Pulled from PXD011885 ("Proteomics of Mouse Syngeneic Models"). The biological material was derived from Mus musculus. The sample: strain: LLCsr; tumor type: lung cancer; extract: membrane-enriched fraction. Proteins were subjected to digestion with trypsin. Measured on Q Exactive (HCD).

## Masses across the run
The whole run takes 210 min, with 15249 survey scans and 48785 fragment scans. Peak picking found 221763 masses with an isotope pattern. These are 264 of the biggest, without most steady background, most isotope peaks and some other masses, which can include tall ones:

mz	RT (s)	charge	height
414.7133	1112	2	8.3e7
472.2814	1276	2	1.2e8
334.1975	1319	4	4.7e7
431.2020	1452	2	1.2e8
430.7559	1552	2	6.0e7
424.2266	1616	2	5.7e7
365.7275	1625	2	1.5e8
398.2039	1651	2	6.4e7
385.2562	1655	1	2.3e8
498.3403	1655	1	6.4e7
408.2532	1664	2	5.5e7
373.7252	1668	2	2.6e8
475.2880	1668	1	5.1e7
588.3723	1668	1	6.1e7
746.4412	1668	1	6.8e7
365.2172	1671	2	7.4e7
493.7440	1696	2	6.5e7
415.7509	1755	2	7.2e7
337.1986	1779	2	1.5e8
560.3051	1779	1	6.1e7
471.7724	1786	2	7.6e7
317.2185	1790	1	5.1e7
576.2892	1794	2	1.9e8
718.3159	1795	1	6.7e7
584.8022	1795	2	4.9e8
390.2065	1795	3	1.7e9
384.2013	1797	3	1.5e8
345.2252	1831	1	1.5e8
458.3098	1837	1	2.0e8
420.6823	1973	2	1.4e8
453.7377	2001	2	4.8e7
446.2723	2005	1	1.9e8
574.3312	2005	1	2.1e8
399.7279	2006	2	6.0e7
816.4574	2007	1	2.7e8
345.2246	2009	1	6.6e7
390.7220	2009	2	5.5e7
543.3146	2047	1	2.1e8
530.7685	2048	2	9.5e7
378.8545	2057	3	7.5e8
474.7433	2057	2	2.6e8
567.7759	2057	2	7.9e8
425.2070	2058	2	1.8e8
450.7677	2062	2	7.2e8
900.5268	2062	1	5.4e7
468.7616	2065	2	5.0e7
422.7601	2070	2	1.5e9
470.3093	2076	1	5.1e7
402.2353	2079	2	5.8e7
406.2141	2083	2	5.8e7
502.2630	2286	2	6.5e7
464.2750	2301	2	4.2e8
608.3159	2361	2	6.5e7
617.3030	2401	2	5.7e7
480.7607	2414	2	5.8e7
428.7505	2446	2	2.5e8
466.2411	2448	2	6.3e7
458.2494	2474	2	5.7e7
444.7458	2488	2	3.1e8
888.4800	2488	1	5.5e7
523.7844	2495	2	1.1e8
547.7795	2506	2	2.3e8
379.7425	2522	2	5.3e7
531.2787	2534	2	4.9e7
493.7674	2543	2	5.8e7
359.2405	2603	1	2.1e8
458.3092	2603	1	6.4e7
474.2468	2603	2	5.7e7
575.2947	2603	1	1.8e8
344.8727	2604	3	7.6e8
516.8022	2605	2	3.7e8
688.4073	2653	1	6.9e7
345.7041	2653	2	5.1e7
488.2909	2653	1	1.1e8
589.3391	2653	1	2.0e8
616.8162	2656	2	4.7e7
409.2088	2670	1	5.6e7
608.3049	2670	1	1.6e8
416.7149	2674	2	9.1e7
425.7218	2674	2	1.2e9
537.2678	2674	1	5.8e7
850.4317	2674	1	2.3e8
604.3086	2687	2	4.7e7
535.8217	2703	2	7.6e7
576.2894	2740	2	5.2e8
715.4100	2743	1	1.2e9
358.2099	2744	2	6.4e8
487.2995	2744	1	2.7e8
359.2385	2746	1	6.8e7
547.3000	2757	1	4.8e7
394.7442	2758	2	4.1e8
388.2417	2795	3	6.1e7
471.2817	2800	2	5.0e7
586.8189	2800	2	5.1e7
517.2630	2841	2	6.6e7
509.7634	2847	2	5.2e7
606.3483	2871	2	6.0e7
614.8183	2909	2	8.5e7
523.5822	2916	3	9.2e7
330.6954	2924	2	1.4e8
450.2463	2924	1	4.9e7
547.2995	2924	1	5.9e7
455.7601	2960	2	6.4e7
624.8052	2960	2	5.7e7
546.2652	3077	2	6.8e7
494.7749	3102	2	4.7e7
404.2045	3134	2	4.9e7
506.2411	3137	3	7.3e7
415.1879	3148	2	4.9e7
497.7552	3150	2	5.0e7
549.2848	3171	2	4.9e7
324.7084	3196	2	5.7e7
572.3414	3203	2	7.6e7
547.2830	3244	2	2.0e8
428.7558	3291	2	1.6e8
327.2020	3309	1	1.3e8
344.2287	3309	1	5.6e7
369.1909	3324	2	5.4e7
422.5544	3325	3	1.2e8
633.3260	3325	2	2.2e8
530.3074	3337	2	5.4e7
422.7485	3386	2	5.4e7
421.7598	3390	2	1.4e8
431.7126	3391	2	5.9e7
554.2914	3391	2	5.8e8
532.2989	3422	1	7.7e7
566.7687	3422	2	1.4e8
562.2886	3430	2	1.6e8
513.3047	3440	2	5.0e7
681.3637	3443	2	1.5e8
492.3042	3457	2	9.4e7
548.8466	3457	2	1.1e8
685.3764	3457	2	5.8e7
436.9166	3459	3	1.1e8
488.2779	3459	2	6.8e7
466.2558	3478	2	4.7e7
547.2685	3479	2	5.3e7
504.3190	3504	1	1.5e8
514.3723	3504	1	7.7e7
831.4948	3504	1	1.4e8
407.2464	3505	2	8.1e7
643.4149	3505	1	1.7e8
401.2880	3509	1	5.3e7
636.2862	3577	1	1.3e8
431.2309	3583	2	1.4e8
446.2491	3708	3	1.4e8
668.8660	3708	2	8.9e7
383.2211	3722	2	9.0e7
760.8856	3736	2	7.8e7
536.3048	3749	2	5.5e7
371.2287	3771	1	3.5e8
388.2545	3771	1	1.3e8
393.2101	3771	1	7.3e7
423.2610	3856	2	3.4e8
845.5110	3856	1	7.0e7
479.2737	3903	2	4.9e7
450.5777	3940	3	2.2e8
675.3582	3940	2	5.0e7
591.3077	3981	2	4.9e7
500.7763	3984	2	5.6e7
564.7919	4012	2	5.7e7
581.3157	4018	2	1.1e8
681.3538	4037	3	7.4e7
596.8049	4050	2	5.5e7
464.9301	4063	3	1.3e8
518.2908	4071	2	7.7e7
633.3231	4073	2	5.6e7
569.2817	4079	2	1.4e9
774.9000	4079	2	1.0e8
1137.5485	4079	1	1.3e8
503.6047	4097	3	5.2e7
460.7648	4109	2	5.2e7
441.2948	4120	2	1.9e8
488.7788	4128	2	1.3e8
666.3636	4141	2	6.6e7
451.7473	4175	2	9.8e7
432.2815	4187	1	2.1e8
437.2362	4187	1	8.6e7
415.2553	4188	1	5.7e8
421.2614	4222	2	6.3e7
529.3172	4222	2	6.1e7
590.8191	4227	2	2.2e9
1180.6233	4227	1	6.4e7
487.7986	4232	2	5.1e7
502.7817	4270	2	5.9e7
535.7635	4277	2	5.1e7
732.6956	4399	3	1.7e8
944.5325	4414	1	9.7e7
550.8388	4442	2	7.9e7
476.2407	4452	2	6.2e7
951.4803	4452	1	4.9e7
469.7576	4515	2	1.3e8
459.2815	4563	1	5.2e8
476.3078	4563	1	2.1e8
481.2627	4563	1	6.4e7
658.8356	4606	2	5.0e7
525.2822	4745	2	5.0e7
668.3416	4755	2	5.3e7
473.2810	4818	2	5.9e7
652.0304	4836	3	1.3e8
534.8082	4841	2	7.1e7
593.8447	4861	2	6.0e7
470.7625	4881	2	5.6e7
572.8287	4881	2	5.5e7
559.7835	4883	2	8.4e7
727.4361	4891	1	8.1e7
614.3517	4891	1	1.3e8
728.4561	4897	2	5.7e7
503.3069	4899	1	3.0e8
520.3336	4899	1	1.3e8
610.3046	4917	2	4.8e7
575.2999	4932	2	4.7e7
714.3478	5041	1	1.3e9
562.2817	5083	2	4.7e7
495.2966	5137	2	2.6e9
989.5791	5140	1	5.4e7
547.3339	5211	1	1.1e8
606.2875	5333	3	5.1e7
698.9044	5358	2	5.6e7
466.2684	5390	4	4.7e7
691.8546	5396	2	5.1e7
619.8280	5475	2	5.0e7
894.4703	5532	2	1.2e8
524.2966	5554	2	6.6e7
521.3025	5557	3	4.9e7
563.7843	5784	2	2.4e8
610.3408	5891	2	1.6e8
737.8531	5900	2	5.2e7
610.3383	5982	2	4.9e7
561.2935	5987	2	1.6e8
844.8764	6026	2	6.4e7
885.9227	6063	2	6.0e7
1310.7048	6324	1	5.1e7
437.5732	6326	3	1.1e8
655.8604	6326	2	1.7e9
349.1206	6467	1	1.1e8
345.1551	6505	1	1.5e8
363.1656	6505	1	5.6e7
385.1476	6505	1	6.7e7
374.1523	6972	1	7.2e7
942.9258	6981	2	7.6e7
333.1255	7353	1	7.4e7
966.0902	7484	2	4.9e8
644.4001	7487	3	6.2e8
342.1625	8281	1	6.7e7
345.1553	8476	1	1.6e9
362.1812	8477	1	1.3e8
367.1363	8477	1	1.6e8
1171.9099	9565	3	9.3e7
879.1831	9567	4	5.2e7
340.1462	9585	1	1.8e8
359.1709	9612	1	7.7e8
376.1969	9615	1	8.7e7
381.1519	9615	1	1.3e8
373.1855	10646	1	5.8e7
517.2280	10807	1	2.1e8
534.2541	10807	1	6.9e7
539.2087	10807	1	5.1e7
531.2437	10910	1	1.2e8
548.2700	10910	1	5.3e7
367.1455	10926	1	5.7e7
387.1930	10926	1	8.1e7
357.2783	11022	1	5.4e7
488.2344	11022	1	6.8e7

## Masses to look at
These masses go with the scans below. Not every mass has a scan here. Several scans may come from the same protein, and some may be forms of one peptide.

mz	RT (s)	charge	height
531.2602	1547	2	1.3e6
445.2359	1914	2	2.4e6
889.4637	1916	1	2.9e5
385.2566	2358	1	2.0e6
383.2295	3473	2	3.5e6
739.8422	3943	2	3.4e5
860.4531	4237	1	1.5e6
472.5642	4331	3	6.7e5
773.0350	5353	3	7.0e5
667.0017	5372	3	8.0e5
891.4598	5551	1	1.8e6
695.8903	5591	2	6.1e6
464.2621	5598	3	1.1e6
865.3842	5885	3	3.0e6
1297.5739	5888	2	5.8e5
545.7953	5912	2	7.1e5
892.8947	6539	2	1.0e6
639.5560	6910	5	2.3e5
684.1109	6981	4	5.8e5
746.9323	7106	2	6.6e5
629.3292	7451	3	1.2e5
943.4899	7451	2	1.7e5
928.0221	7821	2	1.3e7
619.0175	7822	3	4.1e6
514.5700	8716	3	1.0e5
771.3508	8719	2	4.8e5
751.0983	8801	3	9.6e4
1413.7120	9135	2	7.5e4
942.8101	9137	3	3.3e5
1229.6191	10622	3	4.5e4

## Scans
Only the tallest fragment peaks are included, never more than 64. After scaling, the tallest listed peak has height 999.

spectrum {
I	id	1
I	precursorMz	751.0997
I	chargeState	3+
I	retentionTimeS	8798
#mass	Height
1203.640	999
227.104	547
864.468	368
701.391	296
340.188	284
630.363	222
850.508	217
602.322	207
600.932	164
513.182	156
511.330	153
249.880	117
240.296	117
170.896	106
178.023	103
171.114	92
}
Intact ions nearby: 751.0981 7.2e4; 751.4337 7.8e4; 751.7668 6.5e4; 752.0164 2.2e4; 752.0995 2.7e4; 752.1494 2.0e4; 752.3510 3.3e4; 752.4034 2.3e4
Peptide: AVLQVPELVVPELYADVAGIR
Confidence in the match: 90%
Fragment assignments: 171.114 (b2), 227.104 (int. PE), 340.188 (int. PEL), 511.330 (b5), 602.322 (y11^2), 630.363 (y6), 701.391 (y7), 850.508 (b8), 864.468 (y8), 1203.640 (y11)

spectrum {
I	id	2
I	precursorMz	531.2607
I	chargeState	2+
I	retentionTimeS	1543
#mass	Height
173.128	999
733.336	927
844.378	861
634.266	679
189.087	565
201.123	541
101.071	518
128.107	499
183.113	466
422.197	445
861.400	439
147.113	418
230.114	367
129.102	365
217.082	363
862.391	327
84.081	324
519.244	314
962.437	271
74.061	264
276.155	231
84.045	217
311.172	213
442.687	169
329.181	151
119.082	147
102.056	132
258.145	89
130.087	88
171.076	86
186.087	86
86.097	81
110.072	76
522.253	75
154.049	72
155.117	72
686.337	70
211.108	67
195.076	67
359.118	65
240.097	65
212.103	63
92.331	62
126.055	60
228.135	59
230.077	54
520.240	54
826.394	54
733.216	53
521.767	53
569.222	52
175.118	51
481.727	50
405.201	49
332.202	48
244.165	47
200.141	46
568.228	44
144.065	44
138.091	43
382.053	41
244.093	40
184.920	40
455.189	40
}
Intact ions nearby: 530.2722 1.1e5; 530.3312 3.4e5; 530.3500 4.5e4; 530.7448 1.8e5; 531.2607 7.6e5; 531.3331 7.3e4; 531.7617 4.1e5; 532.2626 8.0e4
Peptide: VTQVDNEEK
Confidence in the match: 99%
Fragment assignments: 74.061 (T immonium), 84.045 (E-H2O immonium), 84.081 (K-NH3 immonium), 101.071 (Q immonium), 102.056 (E immonium), 129.102 (y1-H2O), 130.087 (y1-NH3), 147.113 (y1), 173.128 (a2), 183.113 (b2-H2O), 200.141 (int. QV-CO), 201.123 (b2), 212.103 (int. TQ-H2O), 228.135 (int. QV), 230.077 (int. DN), 230.114 (int. TQ), 244.093 (int. NE), 258.145 (y2-H2O), 276.155 (y2), 311.172 (b3-H2O), 329.181 (b3), 359.118 (int. DNE), 405.201 (y3), 422.197 (y7-H2O^2), 481.727 (y8^2), 519.244 (y4), 522.253 (p-H2O^2), 634.266 (y5), 733.336 (y6), 844.378 (y7-NH3), 861.400 (y7), 962.437 (y8)

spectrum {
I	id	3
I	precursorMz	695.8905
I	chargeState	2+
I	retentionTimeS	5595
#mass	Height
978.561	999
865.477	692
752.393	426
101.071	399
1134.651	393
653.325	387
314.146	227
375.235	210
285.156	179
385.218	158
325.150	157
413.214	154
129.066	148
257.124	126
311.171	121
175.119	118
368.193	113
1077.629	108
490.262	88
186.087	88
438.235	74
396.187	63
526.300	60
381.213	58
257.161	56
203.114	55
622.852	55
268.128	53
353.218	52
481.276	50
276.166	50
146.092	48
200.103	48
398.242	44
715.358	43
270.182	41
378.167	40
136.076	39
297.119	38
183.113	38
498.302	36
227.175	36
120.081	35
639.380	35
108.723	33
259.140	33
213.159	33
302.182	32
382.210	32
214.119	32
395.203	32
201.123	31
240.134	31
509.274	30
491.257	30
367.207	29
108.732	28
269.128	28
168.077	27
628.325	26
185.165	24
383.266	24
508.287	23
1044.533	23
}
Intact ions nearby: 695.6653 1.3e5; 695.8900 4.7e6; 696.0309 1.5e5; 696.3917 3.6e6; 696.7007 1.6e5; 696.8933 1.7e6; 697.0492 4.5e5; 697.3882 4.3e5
Peptide: GAQGVILVYDVTR
Confidence in the match: 99%
Fragment assignments: 101.071 (a2), 129.066 (b2), 136.076 (Y immonium), 175.119 (y1), 183.113 (int. VT-H2O), 185.165 (int. VI-CO), 186.087 (int. QG), 200.103 (int. AQ), 201.123 (int. VT), 213.159 (int. VI), 227.175 (int. IL), 257.124 (b3), 259.140 (y2-NH3), 270.182 (int. GVI), 276.166 (y2), 285.156 (int. QGV), 297.119 (b4-NH3), 314.146 (b4), 375.235 (y3), 378.167 (int. VYD), 383.266 (int. GVIL), 385.218 (a5), 395.203 (b5-H2O), 396.187 (b5-NH3), 398.242 (int. QGVI), 413.214 (b5), 481.276 (y8-NH3^2), 490.262 (y4), 498.302 (a6), 508.287 (b6-H2O), 509.274 (b6-NH3), 526.300 (b6), 622.852 (y11-H2O^2), 639.380 (b7), 653.325 (y5), 752.393 (y6), 865.477 (y7), 978.561 (y8), 1077.629 (y9), 1134.651 (y10)

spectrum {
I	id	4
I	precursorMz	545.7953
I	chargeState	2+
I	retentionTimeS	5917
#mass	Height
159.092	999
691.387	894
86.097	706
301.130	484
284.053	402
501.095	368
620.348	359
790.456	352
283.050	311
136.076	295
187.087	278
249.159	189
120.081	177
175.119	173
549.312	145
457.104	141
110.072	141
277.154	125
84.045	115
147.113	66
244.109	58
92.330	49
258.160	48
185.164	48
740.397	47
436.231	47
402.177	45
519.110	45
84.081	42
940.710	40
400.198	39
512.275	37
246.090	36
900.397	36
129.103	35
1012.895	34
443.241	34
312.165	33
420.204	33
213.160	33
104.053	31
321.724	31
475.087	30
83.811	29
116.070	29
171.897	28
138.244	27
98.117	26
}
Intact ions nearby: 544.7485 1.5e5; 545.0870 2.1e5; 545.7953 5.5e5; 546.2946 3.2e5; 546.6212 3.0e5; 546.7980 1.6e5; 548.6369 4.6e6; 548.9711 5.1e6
Peptide: GGWVAALNFR
Confidence in the match: 99%
Fragment assignments: 86.097 (L/I immonium), 120.081 (F immonium), 159.092 (W immonium), 175.119 (y1), 244.109 (int. GW), 301.130 (b3), 400.198 (b4), 436.231 (y3), 549.312 (y4), 620.348 (y5), 691.387 (y6), 790.456 (y7)

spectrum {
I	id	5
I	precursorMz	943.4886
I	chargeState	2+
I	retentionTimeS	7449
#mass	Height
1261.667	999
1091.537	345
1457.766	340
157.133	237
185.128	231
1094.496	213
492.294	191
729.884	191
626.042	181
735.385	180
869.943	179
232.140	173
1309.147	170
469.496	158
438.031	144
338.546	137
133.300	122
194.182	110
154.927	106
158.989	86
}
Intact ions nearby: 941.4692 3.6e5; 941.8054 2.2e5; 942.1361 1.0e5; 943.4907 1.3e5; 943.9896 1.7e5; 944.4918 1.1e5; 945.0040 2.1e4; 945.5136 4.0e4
Peptide: ALEDPVGLQEVQDFIGR
Confidence in the match: 90%
Fragment assignments: 157.133 (a2), 185.128 (b2), 232.140 (y2), 492.294 (y4), 735.385 (y6), 1091.537 (y9), 1261.667 (y11), 1457.766 (y13)

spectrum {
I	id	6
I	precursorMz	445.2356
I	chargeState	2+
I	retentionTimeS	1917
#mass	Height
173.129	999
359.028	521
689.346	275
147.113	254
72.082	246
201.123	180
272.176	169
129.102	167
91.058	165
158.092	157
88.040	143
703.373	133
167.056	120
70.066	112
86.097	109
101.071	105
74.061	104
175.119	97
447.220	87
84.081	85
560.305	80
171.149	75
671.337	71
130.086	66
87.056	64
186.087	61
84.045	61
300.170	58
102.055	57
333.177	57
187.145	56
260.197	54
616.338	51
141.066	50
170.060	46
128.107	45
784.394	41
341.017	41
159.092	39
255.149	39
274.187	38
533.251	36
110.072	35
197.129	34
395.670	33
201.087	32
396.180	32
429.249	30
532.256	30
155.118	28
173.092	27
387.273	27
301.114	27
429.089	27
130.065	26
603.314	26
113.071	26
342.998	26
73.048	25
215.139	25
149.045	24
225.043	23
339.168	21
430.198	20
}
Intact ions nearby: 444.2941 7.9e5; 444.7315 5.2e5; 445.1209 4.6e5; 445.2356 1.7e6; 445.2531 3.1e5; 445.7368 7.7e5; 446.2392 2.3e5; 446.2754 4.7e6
Peptide: TVEINGEK
Confidence in the match: 99%
Fragment assignments: 72.082 (V immonium), 74.061 (a1), 84.045 (E-H2O immonium), 84.081 (K-NH3 immonium), 86.097 (L/I immonium), 87.056 (N immonium), 102.055 (E immonium), 129.102 (y1-H2O), 130.086 (y1-NH3), 147.113 (y1), 173.129 (a2), 201.123 (b2), 301.114 (int. NGE), 333.177 (y3), 430.198 (y4-NH3), 447.220 (y4), 560.305 (y5), 671.337 (y6-H2O), 689.346 (y6)

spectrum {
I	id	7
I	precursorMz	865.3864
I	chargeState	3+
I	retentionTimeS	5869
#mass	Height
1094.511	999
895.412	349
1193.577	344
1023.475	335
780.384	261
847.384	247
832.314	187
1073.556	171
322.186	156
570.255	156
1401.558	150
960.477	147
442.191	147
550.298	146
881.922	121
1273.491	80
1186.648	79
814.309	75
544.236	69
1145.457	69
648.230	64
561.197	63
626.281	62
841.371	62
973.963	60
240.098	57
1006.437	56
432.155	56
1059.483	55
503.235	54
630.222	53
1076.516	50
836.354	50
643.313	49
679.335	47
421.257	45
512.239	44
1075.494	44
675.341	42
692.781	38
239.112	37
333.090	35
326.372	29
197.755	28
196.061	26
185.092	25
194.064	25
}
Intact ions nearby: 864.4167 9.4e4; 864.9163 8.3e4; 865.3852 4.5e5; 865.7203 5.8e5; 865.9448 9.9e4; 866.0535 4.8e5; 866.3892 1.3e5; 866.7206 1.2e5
Peptide: VGC[Carbamidomethyl]DESPSPSEQQVAQDTEEVFR
Confidence in the match: 99%
Fragment assignments: 185.092 (int. SP), 322.186 (y2), 421.257 (y3), 432.155 (b4), 442.191 (int. PSEQ), 503.235 (y8-H2O^2), 512.239 (y8^2), 550.298 (y4), 561.197 (b5), 570.255 (int. PSEQQ), 626.281 (int. PSPSEQ), 630.222 (b6-H2O), 648.230 (b6), 679.335 (y5), 780.384 (y6), 814.309 (b8-H2O), 832.314 (b8), 881.922 (y15^2), 895.412 (y7), 973.963 (y17^2), 1006.437 (y8-NH3), 1023.475 (y8), 1076.516 (y9-H2O), 1094.511 (y9), 1145.457 (b11), 1193.577 (y10), 1273.491 (b12), 1401.558 (b13)

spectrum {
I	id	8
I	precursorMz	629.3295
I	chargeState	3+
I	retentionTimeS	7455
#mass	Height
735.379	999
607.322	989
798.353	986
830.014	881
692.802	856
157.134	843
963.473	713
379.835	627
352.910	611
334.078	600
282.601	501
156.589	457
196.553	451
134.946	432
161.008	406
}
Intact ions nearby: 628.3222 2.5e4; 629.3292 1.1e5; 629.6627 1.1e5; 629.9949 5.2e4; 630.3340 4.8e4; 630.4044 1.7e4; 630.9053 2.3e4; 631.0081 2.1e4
Peptide: ALEDPVGLQEVQDFIGR
Confidence in the match: 60%
Fragment assignments: 157.134 (a2), 607.322 (y5), 735.379 (y6), 963.473 (y8)

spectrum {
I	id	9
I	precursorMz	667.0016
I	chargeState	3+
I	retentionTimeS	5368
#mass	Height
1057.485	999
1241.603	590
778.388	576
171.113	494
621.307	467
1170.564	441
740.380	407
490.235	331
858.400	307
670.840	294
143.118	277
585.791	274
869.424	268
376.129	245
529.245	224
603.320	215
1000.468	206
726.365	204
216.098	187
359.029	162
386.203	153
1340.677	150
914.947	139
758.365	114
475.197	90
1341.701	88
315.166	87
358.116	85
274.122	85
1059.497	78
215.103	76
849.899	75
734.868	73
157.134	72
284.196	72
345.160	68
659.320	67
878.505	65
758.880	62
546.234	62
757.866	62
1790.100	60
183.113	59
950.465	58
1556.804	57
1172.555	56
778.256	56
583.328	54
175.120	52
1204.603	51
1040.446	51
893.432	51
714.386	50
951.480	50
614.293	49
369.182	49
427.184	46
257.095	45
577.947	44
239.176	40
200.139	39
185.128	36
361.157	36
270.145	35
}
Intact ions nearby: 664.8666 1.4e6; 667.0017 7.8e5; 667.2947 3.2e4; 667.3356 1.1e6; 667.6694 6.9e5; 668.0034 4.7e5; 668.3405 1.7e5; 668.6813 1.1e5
Peptide: VALC[Carbamidomethyl]SQVALGMEHLSNNR
Confidence in the match: 99%
Fragment assignments: 143.118 (a2), 157.134 (int. AL-CO), 171.113 (b2), 175.120 (y1), 185.128 (int. AL), 216.098 (int. SQ), 274.122 (int. LC[Carbamidomethyl]), 284.196 (b3), 315.166 (int. SQV), 345.160 (int. ALC[Carbamidomethyl]), 358.116 (int. C[Carbamidomethyl]SQ-H2O), 361.157 (int. LC[Carbamidomethyl]S), 376.129 (int. C[Carbamidomethyl]SQ), 386.203 (int. SQVA), 475.197 (int. C[Carbamidomethyl]SQV), 490.235 (y4), 529.245 (y9^2), 585.791 (y10^2), 603.320 (y5), 621.307 (y11^2), 659.320 (b6), 670.840 (y12^2), 726.365 (y13-NH3^2), 734.868 (y13^2), 740.380 (y6), 778.388 (y14^2), 849.899 (y15-NH3^2), 858.400 (y15^2), 869.424 (y7), 914.947 (y16^2), 950.465 (y17^2), 1000.468 (y8), 1040.446 (y9-NH3), 1057.485 (y9), 1170.564 (y10), 1241.603 (y11), 1340.677 (y12)

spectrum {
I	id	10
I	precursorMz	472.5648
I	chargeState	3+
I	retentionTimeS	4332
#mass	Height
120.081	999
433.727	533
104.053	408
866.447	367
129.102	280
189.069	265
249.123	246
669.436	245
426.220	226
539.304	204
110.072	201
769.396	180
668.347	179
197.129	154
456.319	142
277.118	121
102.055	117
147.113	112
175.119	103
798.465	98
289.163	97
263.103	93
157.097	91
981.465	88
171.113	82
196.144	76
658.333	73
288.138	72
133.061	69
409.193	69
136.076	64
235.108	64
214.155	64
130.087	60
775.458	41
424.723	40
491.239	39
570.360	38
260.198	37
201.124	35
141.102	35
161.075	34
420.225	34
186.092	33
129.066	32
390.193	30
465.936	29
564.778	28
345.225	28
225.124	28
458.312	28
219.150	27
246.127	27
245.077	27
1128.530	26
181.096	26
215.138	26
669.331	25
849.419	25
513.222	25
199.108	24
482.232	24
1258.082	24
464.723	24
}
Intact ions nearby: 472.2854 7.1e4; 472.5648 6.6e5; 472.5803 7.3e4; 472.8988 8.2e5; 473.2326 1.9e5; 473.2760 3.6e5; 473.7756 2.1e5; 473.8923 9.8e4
Peptide: MGVFDPTEIHNR
Confidence in the match: 99%
Fragment assignments: 102.055 (E immonium), 104.053 (M immonium), 110.072 (H immonium), 120.081 (F immonium), 129.102 (int. GV-CO), 157.097 (int. GV), 161.075 (a2), 171.113 (int. PT-CO), 175.119 (y1), 181.096 (int. PT-H2O), 189.069 (b2), 199.108 (int. PT), 235.108 (int. FD-CO), 263.103 (int. FD), 288.138 (b3), 289.163 (y2), 409.193 (y3-NH3), 424.723 (y7-H2O^2), 426.220 (y3), 433.727 (y7^2), 482.232 (y8-H2O^2), 491.239 (y8^2), 539.304 (y4), 564.778 (y9^2), 668.347 (y5), 769.396 (y6), 849.419 (y7-NH3), 866.447 (y7), 981.465 (y8), 1128.530 (y9)

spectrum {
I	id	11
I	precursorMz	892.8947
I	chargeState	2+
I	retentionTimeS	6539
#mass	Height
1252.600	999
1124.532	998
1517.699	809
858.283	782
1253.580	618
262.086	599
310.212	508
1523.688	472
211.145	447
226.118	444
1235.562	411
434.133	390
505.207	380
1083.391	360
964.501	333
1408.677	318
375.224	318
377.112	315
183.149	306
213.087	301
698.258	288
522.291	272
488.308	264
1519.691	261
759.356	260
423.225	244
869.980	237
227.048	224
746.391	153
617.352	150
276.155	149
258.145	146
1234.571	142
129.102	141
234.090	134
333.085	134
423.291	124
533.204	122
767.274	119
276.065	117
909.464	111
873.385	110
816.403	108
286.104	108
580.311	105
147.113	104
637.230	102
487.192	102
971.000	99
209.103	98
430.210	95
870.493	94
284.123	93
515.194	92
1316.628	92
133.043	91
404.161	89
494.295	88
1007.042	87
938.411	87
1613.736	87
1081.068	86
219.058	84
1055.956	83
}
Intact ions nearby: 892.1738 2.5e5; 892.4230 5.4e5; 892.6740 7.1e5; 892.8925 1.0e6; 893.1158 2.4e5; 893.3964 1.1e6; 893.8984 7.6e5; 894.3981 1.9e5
Peptide: TC[Carbamidomethyl]DGVQC[Carbamidomethyl]AFEELVEK
Confidence in the match: 99%
Fragment assignments: 129.102 (y1-H2O), 133.043 (C(cam) immonium), 147.113 (y1), 234.090 (a2), 258.145 (y2-H2O), 262.086 (b2), 276.065 (int. C[Carbamidomethyl]D), 276.155 (y2), 333.085 (int. C[Carbamidomethyl]DG), 375.224 (y3), 377.112 (b3), 434.133 (b4), 488.308 (y4), 505.207 (a5), 515.194 (b5-H2O), 533.204 (b5), 617.352 (y5), 746.391 (y6), 964.501 (y8), 1124.532 (y9), 1234.571 (y10-H2O), 1235.562 (y10-NH3), 1252.600 (y10), 1408.677 (y12), 1523.688 (y13)

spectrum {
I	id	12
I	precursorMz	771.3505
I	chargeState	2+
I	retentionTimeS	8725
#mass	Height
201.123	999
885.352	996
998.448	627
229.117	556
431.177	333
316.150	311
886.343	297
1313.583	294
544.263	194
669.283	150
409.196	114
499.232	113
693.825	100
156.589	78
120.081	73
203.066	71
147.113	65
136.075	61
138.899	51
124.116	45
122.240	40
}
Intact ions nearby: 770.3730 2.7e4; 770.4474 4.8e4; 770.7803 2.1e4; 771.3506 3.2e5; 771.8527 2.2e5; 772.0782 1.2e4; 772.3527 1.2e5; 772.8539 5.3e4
Peptide: DLSDLISEMEMMK
Confidence in the match: 99%
Fragment assignments: 147.113 (y1), 201.123 (a2), 203.066 (int. SD), 229.117 (b2), 316.150 (b3), 409.196 (y3), 431.177 (b4), 544.263 (b5), 669.283 (y5), 885.352 (y7), 998.448 (y8), 1313.583 (y11)

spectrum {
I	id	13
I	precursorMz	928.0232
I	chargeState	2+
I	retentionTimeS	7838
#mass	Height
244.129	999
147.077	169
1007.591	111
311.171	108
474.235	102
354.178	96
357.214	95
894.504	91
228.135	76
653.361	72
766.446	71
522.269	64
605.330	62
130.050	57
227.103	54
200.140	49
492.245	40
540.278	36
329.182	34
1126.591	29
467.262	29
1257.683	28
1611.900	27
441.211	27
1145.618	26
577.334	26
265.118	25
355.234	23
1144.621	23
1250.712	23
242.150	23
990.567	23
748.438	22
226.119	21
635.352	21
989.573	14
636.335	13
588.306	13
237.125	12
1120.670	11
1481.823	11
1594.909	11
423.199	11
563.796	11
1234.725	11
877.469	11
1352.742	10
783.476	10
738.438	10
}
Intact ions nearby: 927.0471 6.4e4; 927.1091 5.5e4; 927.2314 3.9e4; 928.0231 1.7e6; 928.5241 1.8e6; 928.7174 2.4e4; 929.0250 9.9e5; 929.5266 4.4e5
Peptide: NITYLPAGQSVLLQLPQ
Confidence in the match: 99%
Fragment assignments: 130.050 (y1-NH3), 147.077 (y1), 200.140 (a2), 226.119 (y2-H2O), 227.103 (y2-NH3), 228.135 (b2), 237.125 (int. TY-CO), 242.150 (int. LQ), 244.129 (y2), 265.118 (int. TY), 311.171 (b3-H2O), 329.182 (b3), 354.178 (int. PAGQ), 355.234 (int. LLQ), 357.214 (y3), 441.211 (int. PAGQS), 467.262 (y4-H2O), 474.235 (b4-H2O), 492.245 (b4), 540.278 (int. PAGQSV), 577.334 (a5), 588.306 (b5-NH3), 605.330 (b5), 1007.591 (y9-H2O), 1126.591 (b11-H2O), 1250.712 (y12), 1257.683 (b12), 1611.900 (b15)

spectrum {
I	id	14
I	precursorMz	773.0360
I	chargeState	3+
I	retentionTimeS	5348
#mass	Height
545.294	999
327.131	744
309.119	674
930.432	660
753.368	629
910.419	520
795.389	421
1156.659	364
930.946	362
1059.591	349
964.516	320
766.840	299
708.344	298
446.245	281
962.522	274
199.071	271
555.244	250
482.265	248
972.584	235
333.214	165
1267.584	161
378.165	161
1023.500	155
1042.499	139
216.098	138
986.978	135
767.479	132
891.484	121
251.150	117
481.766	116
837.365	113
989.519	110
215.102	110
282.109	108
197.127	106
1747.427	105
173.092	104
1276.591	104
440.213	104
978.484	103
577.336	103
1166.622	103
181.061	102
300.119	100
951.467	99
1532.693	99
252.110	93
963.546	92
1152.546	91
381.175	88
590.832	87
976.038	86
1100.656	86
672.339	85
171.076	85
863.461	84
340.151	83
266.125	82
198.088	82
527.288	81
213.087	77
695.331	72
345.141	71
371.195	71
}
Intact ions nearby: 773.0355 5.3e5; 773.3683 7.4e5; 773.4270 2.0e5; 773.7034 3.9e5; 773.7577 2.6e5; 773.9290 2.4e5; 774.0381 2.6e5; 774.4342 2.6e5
Peptide: ESQIDVLHQDELDSYPDSVK
Confidence in the match: 99%
Fragment assignments: 198.088 (int. SQ-H2O), 199.071 (b2-H2O), 213.087 (int. PD), 215.102 (int. DV), 216.098 (int. SQ), 251.150 (int. LH), 266.125 (int. HQ), 282.109 (int. PDS-H2O), 300.119 (int. PDS), 327.131 (b3-H2O), 333.214 (y3), 345.141 (b3), 440.213 (b4-H2O), 527.288 (y5-H2O), 545.294 (y5), 555.244 (b5-H2O), 695.331 (b12-H2O^2), 766.840 (y13^2), 795.389 (y7), 910.419 (y8), 930.432 (y16^2), 986.978 (y17^2), 1023.500 (y9), 1042.499 (y18-NH3^2), 1152.546 (y10), 1267.584 (y11), 1276.591 (b11-H2O), 1532.693 (y13)

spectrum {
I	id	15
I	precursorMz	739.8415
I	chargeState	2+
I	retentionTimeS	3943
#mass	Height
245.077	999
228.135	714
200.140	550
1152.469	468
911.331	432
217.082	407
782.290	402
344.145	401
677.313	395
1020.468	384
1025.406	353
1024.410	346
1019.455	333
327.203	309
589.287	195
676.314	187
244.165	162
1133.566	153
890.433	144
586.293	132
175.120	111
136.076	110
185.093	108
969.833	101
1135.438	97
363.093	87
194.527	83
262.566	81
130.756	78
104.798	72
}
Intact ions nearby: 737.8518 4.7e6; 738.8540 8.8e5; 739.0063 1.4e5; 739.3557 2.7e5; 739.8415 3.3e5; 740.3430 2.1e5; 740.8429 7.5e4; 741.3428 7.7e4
Peptide: NLVQLEGC[Carbamidomethyl]C[Carbamidomethyl]TER
Confidence in the match: 99%
Fragment assignments: 175.120 (y1), 200.140 (a2), 228.135 (b2), 327.203 (b3), 782.290 (y6), 911.331 (y7), 1024.410 (y8), 1025.406 (y8+i), 1135.438 (y9-NH3), 1152.469 (y9)

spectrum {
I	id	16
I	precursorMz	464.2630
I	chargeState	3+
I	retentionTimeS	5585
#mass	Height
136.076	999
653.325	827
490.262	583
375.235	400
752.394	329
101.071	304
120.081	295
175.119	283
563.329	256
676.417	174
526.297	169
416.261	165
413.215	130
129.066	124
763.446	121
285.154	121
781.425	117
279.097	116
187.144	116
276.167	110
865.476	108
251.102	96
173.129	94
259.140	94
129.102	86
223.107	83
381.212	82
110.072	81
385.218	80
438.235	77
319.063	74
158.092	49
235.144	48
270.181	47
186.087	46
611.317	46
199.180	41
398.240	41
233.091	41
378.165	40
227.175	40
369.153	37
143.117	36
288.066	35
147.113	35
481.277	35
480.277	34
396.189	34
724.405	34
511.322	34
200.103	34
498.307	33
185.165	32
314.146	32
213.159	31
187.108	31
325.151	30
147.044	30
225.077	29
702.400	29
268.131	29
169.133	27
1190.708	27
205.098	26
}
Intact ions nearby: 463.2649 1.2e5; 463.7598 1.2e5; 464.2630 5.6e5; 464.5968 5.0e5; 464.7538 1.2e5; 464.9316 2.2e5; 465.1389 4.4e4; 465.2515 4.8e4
The same neutral mass as scan 3, at another charge and at about the same time. Recurring here: scan 3's b6, y1, y2, y3, y4, y5, y6 and y7.
Peptide: GAQGVILVYDVTR
Confidence in the match: 99%
Fragment assignments: 101.071 (a2), 129.066 (b2), 136.076 (Y immonium), 158.092 (y1-NH3), 175.119 (y1), 185.165 (int. VI-CO), 186.087 (int. QG), 199.180 (int. IL-CO), 200.103 (int. AQ), 213.159 (int. VI), 227.175 (int. IL), 259.140 (y2-NH3), 270.181 (int. GVI), 276.167 (y2), 279.097 (int. YD), 285.154 (int. QGV), 314.146 (b4), 375.235 (y3), 378.165 (int. VYD), 385.218 (a5), 396.189 (b5-NH3), 398.240 (int. QGVI), 413.215 (b5), 490.262 (y4), 498.307 (a6), 526.297 (b6), 653.325 (y5), 752.394 (y6), 865.476 (y7)
Further peaks fit a co-eluting peptide: YSLFGALR (2+), giving 251.102 (b2), 416.261 (y4), 563.329 (y5), 676.417 (y6), 763.446 (y7)

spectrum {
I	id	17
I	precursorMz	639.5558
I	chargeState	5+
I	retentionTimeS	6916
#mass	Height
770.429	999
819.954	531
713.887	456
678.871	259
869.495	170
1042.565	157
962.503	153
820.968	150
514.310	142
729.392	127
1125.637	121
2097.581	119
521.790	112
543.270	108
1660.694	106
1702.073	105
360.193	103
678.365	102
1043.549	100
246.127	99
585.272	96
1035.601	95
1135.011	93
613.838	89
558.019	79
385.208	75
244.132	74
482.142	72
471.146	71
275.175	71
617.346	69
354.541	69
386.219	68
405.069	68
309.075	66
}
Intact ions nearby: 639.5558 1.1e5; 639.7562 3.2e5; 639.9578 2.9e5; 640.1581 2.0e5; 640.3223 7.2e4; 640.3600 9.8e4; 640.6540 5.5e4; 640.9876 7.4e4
Peptide: LVLGKPLGEGC[Carbamidomethyl]FGQVVLAEAIGLDKDKPNR
Confidence in the match: 90%
Fragment assignments: 244.132 (int. DK), 385.208 (int. LAEA), 386.219 (y3), 514.310 (y4), 521.790 (y9^2), 613.838 (y11^2), 678.365 (y12^2), 713.887 (y13^2), 770.429 (y14^2), 819.954 (y15^2), 869.495 (y16^2), 1042.565 (y9)

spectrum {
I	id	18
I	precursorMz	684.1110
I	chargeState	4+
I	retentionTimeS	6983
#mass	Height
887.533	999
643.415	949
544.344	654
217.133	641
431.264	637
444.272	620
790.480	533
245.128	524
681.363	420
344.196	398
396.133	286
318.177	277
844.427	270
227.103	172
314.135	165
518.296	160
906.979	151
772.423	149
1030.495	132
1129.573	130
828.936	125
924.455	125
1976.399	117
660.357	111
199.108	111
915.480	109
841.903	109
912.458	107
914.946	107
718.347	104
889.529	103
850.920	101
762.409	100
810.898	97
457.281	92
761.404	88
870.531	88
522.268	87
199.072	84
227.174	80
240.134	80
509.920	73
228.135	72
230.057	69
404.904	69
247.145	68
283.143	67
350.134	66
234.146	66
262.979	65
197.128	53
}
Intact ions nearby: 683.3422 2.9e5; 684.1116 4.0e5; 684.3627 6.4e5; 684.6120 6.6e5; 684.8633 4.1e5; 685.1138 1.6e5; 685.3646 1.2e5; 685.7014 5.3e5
Peptide: KEFIYYADVKEPESFPFVILGNK
Confidence in the match: 99%
Fragment assignments: 199.108 (int. EP-CO), 217.133 (int. FP-CO), 227.103 (int. EP), 227.174 (int. IL), 240.134 (b2-H2O), 245.128 (int. FP), 247.145 (int. FV), 314.135 (int. PES), 318.177 (y3), 344.196 (int. PFV), 350.134 (int. YAD), 431.264 (y4), 444.272 (y8^2), 457.281 (int. PFVI), 518.296 (b4), 544.344 (y5), 643.415 (y6), 681.363 (b5), 790.480 (y7), 841.903 (b14-NH3^2), 844.427 (b6), 887.533 (y8), 914.946 (b15-H2O^2), 1030.495 (b8), 1129.573 (b9)

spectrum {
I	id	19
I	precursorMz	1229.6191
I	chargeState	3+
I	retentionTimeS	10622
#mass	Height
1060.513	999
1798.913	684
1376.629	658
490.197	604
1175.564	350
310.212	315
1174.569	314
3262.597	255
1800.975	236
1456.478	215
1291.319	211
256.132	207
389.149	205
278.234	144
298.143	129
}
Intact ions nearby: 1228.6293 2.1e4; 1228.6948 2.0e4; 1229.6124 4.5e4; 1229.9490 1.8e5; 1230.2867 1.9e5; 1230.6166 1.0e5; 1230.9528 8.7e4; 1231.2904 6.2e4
Peptide: DC[Carbamidomethyl]LTPVMAVSMLTLQEVPIVIMANPDLEGSLDSK
Confidence in the match: 60%
Fragment assignments: 310.212 (int. VPI), 389.149 (b3), 490.197 (b4), 1060.513 (y10), 1174.569 (y11), 1175.564 (y11+i), 1376.629 (y13), 1798.913 (y17)

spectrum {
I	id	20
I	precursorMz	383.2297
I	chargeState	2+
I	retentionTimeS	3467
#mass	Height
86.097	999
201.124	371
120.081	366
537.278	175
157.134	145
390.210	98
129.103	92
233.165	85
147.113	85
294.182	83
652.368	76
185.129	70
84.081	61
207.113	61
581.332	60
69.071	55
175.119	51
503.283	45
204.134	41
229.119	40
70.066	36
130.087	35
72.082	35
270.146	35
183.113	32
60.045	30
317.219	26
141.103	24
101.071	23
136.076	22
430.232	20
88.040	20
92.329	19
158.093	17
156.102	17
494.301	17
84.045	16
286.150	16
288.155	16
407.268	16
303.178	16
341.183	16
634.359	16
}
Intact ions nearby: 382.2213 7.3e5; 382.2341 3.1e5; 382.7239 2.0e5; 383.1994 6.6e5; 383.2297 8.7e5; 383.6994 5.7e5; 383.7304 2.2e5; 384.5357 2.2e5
Peptide: IASSLFK
Confidence in the match: 99%
Fragment assignments: 60.045 (S immonium), 84.081 (K-NH3 immonium), 86.097 (L/I immonium), 120.081 (F immonium), 129.103 (y1-H2O), 130.087 (y1-NH3), 147.113 (y1), 157.134 (a2), 183.113 (int. SL-H2O), 185.129 (b2), 201.124 (int. SL), 270.146 (int. SSL-H2O), 288.155 (int. SSL), 294.182 (y2), 341.183 (b4-H2O), 407.268 (y3), 494.301 (y4), 581.332 (y5), 634.359 (y6-H2O), 652.368 (y6)

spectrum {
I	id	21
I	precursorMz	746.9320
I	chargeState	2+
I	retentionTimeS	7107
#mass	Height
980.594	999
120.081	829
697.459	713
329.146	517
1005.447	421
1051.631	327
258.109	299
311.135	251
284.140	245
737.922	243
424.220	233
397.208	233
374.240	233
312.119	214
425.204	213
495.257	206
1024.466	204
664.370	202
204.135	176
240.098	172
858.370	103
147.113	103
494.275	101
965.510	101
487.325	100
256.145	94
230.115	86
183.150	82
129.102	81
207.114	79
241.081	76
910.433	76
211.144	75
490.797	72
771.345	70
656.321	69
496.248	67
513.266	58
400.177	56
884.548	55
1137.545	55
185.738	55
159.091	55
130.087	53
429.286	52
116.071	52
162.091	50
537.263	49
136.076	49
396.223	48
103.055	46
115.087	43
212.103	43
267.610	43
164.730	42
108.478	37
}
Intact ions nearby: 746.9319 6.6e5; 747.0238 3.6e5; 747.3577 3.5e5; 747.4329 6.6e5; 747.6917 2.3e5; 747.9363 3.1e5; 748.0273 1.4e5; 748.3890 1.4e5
Peptide: QEALAPWPIIGLGK
Confidence in the match: 99%
Fragment assignments: 129.102 (y1-H2O), 130.087 (y1-NH3), 147.113 (y1), 159.091 (W immonium), 183.150 (int. PI-CO), 204.135 (y2), 211.144 (int. PI), 230.115 (a2), 240.098 (b2-H2O), 241.081 (b2-NH3), 256.145 (int. PW-CO), 258.109 (b2), 284.140 (int. PW), 311.135 (b3-H2O), 312.119 (b3-NH3), 329.146 (b3), 374.240 (y4), 424.220 (b4-H2O), 425.204 (b4-NH3), 487.325 (y5), 490.797 (y9^2), 494.275 (int. PWPI), 495.257 (b5-H2O), 513.266 (b5), 697.459 (y7), 737.922 (p-H2O^2), 980.594 (y9), 1051.631 (y10)

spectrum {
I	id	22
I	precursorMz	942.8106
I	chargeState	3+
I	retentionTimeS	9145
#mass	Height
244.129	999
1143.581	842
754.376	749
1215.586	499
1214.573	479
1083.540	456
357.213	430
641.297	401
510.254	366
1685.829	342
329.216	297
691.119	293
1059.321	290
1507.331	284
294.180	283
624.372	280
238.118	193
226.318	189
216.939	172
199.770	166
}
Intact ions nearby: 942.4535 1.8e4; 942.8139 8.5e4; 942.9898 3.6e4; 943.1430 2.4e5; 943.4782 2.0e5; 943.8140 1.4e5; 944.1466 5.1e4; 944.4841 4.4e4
Peptide: TAAIITADGSEIPASTLMDTLLMTDFK
Confidence in the match: 90%
Fragment assignments: 244.129 (b3), 294.180 (y2), 329.216 (a4), 357.213 (b4), 510.254 (y4), 624.372 (b7-H2O), 641.297 (y5), 754.376 (y6), 1083.540 (y9), 1143.581 (b12), 1214.573 (y10), 1215.586 (y10+i)

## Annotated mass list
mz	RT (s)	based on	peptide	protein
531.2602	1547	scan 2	VTQVDNEEK	Nemp1
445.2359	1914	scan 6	TVEINGEK	Rab35 (or a close relative)
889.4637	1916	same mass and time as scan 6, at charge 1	TVEINGEK	Rab35 (or a close relative)
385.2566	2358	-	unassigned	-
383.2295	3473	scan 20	IASSLFK	Bak1
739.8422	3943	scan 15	NLVQLEGC[Carbamidomethyl]C[Carbamidomethyl]TER	Styk1
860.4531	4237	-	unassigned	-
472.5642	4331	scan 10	MGVFDPTEIHNR	Cnih4
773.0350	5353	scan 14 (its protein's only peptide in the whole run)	ESQIDVLHQDELDSYPDSVK	Nectin3 (rests on one peptide)
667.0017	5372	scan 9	VALC[Carbamidomethyl]SQVALGMEHLSNNR	Ptk7
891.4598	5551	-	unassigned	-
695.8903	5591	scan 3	GAQGVILVYDVTR	Rab18
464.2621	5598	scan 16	GAQGVILVYDVTR	Rab18
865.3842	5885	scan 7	VGC[Carbamidomethyl]DESPSPSEQQVAQDTEEVFR	Bak1
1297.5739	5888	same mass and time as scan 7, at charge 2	VGC[Carbamidomethyl]DESPSPSEQQVAQDTEEVFR	Bak1
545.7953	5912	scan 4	GGWVAALNFR	Bak1
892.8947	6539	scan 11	TC[Carbamidomethyl]DGVQC[Carbamidomethyl]AFEELVEK	Rab18
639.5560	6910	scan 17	LVLGKPLGEGC[Carbamidomethyl]FGQVVLAEAIGLDKDKPNR	Fgfr1
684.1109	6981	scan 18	KEFIYYADVKEPESFPFVILGNK	Rab9a
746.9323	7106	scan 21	QEALAPWPIIGLGK	Tmem245
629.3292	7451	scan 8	ALEDPVGLQEVQDFIGR (uncertain)	Styk1, if the peptide is right
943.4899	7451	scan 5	ALEDPVGLQEVQDFIGR	Styk1
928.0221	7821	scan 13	NITYLPAGQSVLLQLPQ	Phb1
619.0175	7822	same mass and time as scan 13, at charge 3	NITYLPAGQSVLLQLPQ	Phb1
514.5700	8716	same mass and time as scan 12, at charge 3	DLSDLISEMEMMK	Fgfr1
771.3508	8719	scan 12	DLSDLISEMEMMK	Fgfr1
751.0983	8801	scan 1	AVLQVPELVVPELYADVAGIR	Styk1
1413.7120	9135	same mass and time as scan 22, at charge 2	TAAIITADGSEIPASTLMDTLLMTDFK	Mcub
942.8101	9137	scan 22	TAAIITADGSEIPASTLMDTLLMTDFK	Mcub
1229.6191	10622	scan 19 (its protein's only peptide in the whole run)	DC[Carbamidomethyl]LTPVMAVSMLTLQEVPIVIMANPDLEGSLDSK (uncertain)	Lars2, if the peptide is right (rests on one peptide)

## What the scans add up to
- Scans 1, 5 and 15: 3 peptides of Tyrosine-protein kinase STYK1 (Styk1, Q6J9G1). These scans cover residues 153-169, 181-192 and 398-418 of its 429 residues. Scan 8 may belong here too.
- Scans 3, 11 and 16: 2 peptides of Ras-related protein Rab-18 (Rab18, P35293). These scans cover residues 80-92 and 154-168 of its 206 residues.
- Scans 4, 7 and 20: 3 peptides of Bcl-2 homologous antagonist/killer (Bak1, O08734). These scans cover residues 12-34, 112-118 and 173-182 of its 209 residues.
- Scans 12 and 17: 2 peptides of Fibroblast growth factor receptor 1 (Fgfr1, P16092). These scans cover residues 478-507 and 524-536 of its 822 residues.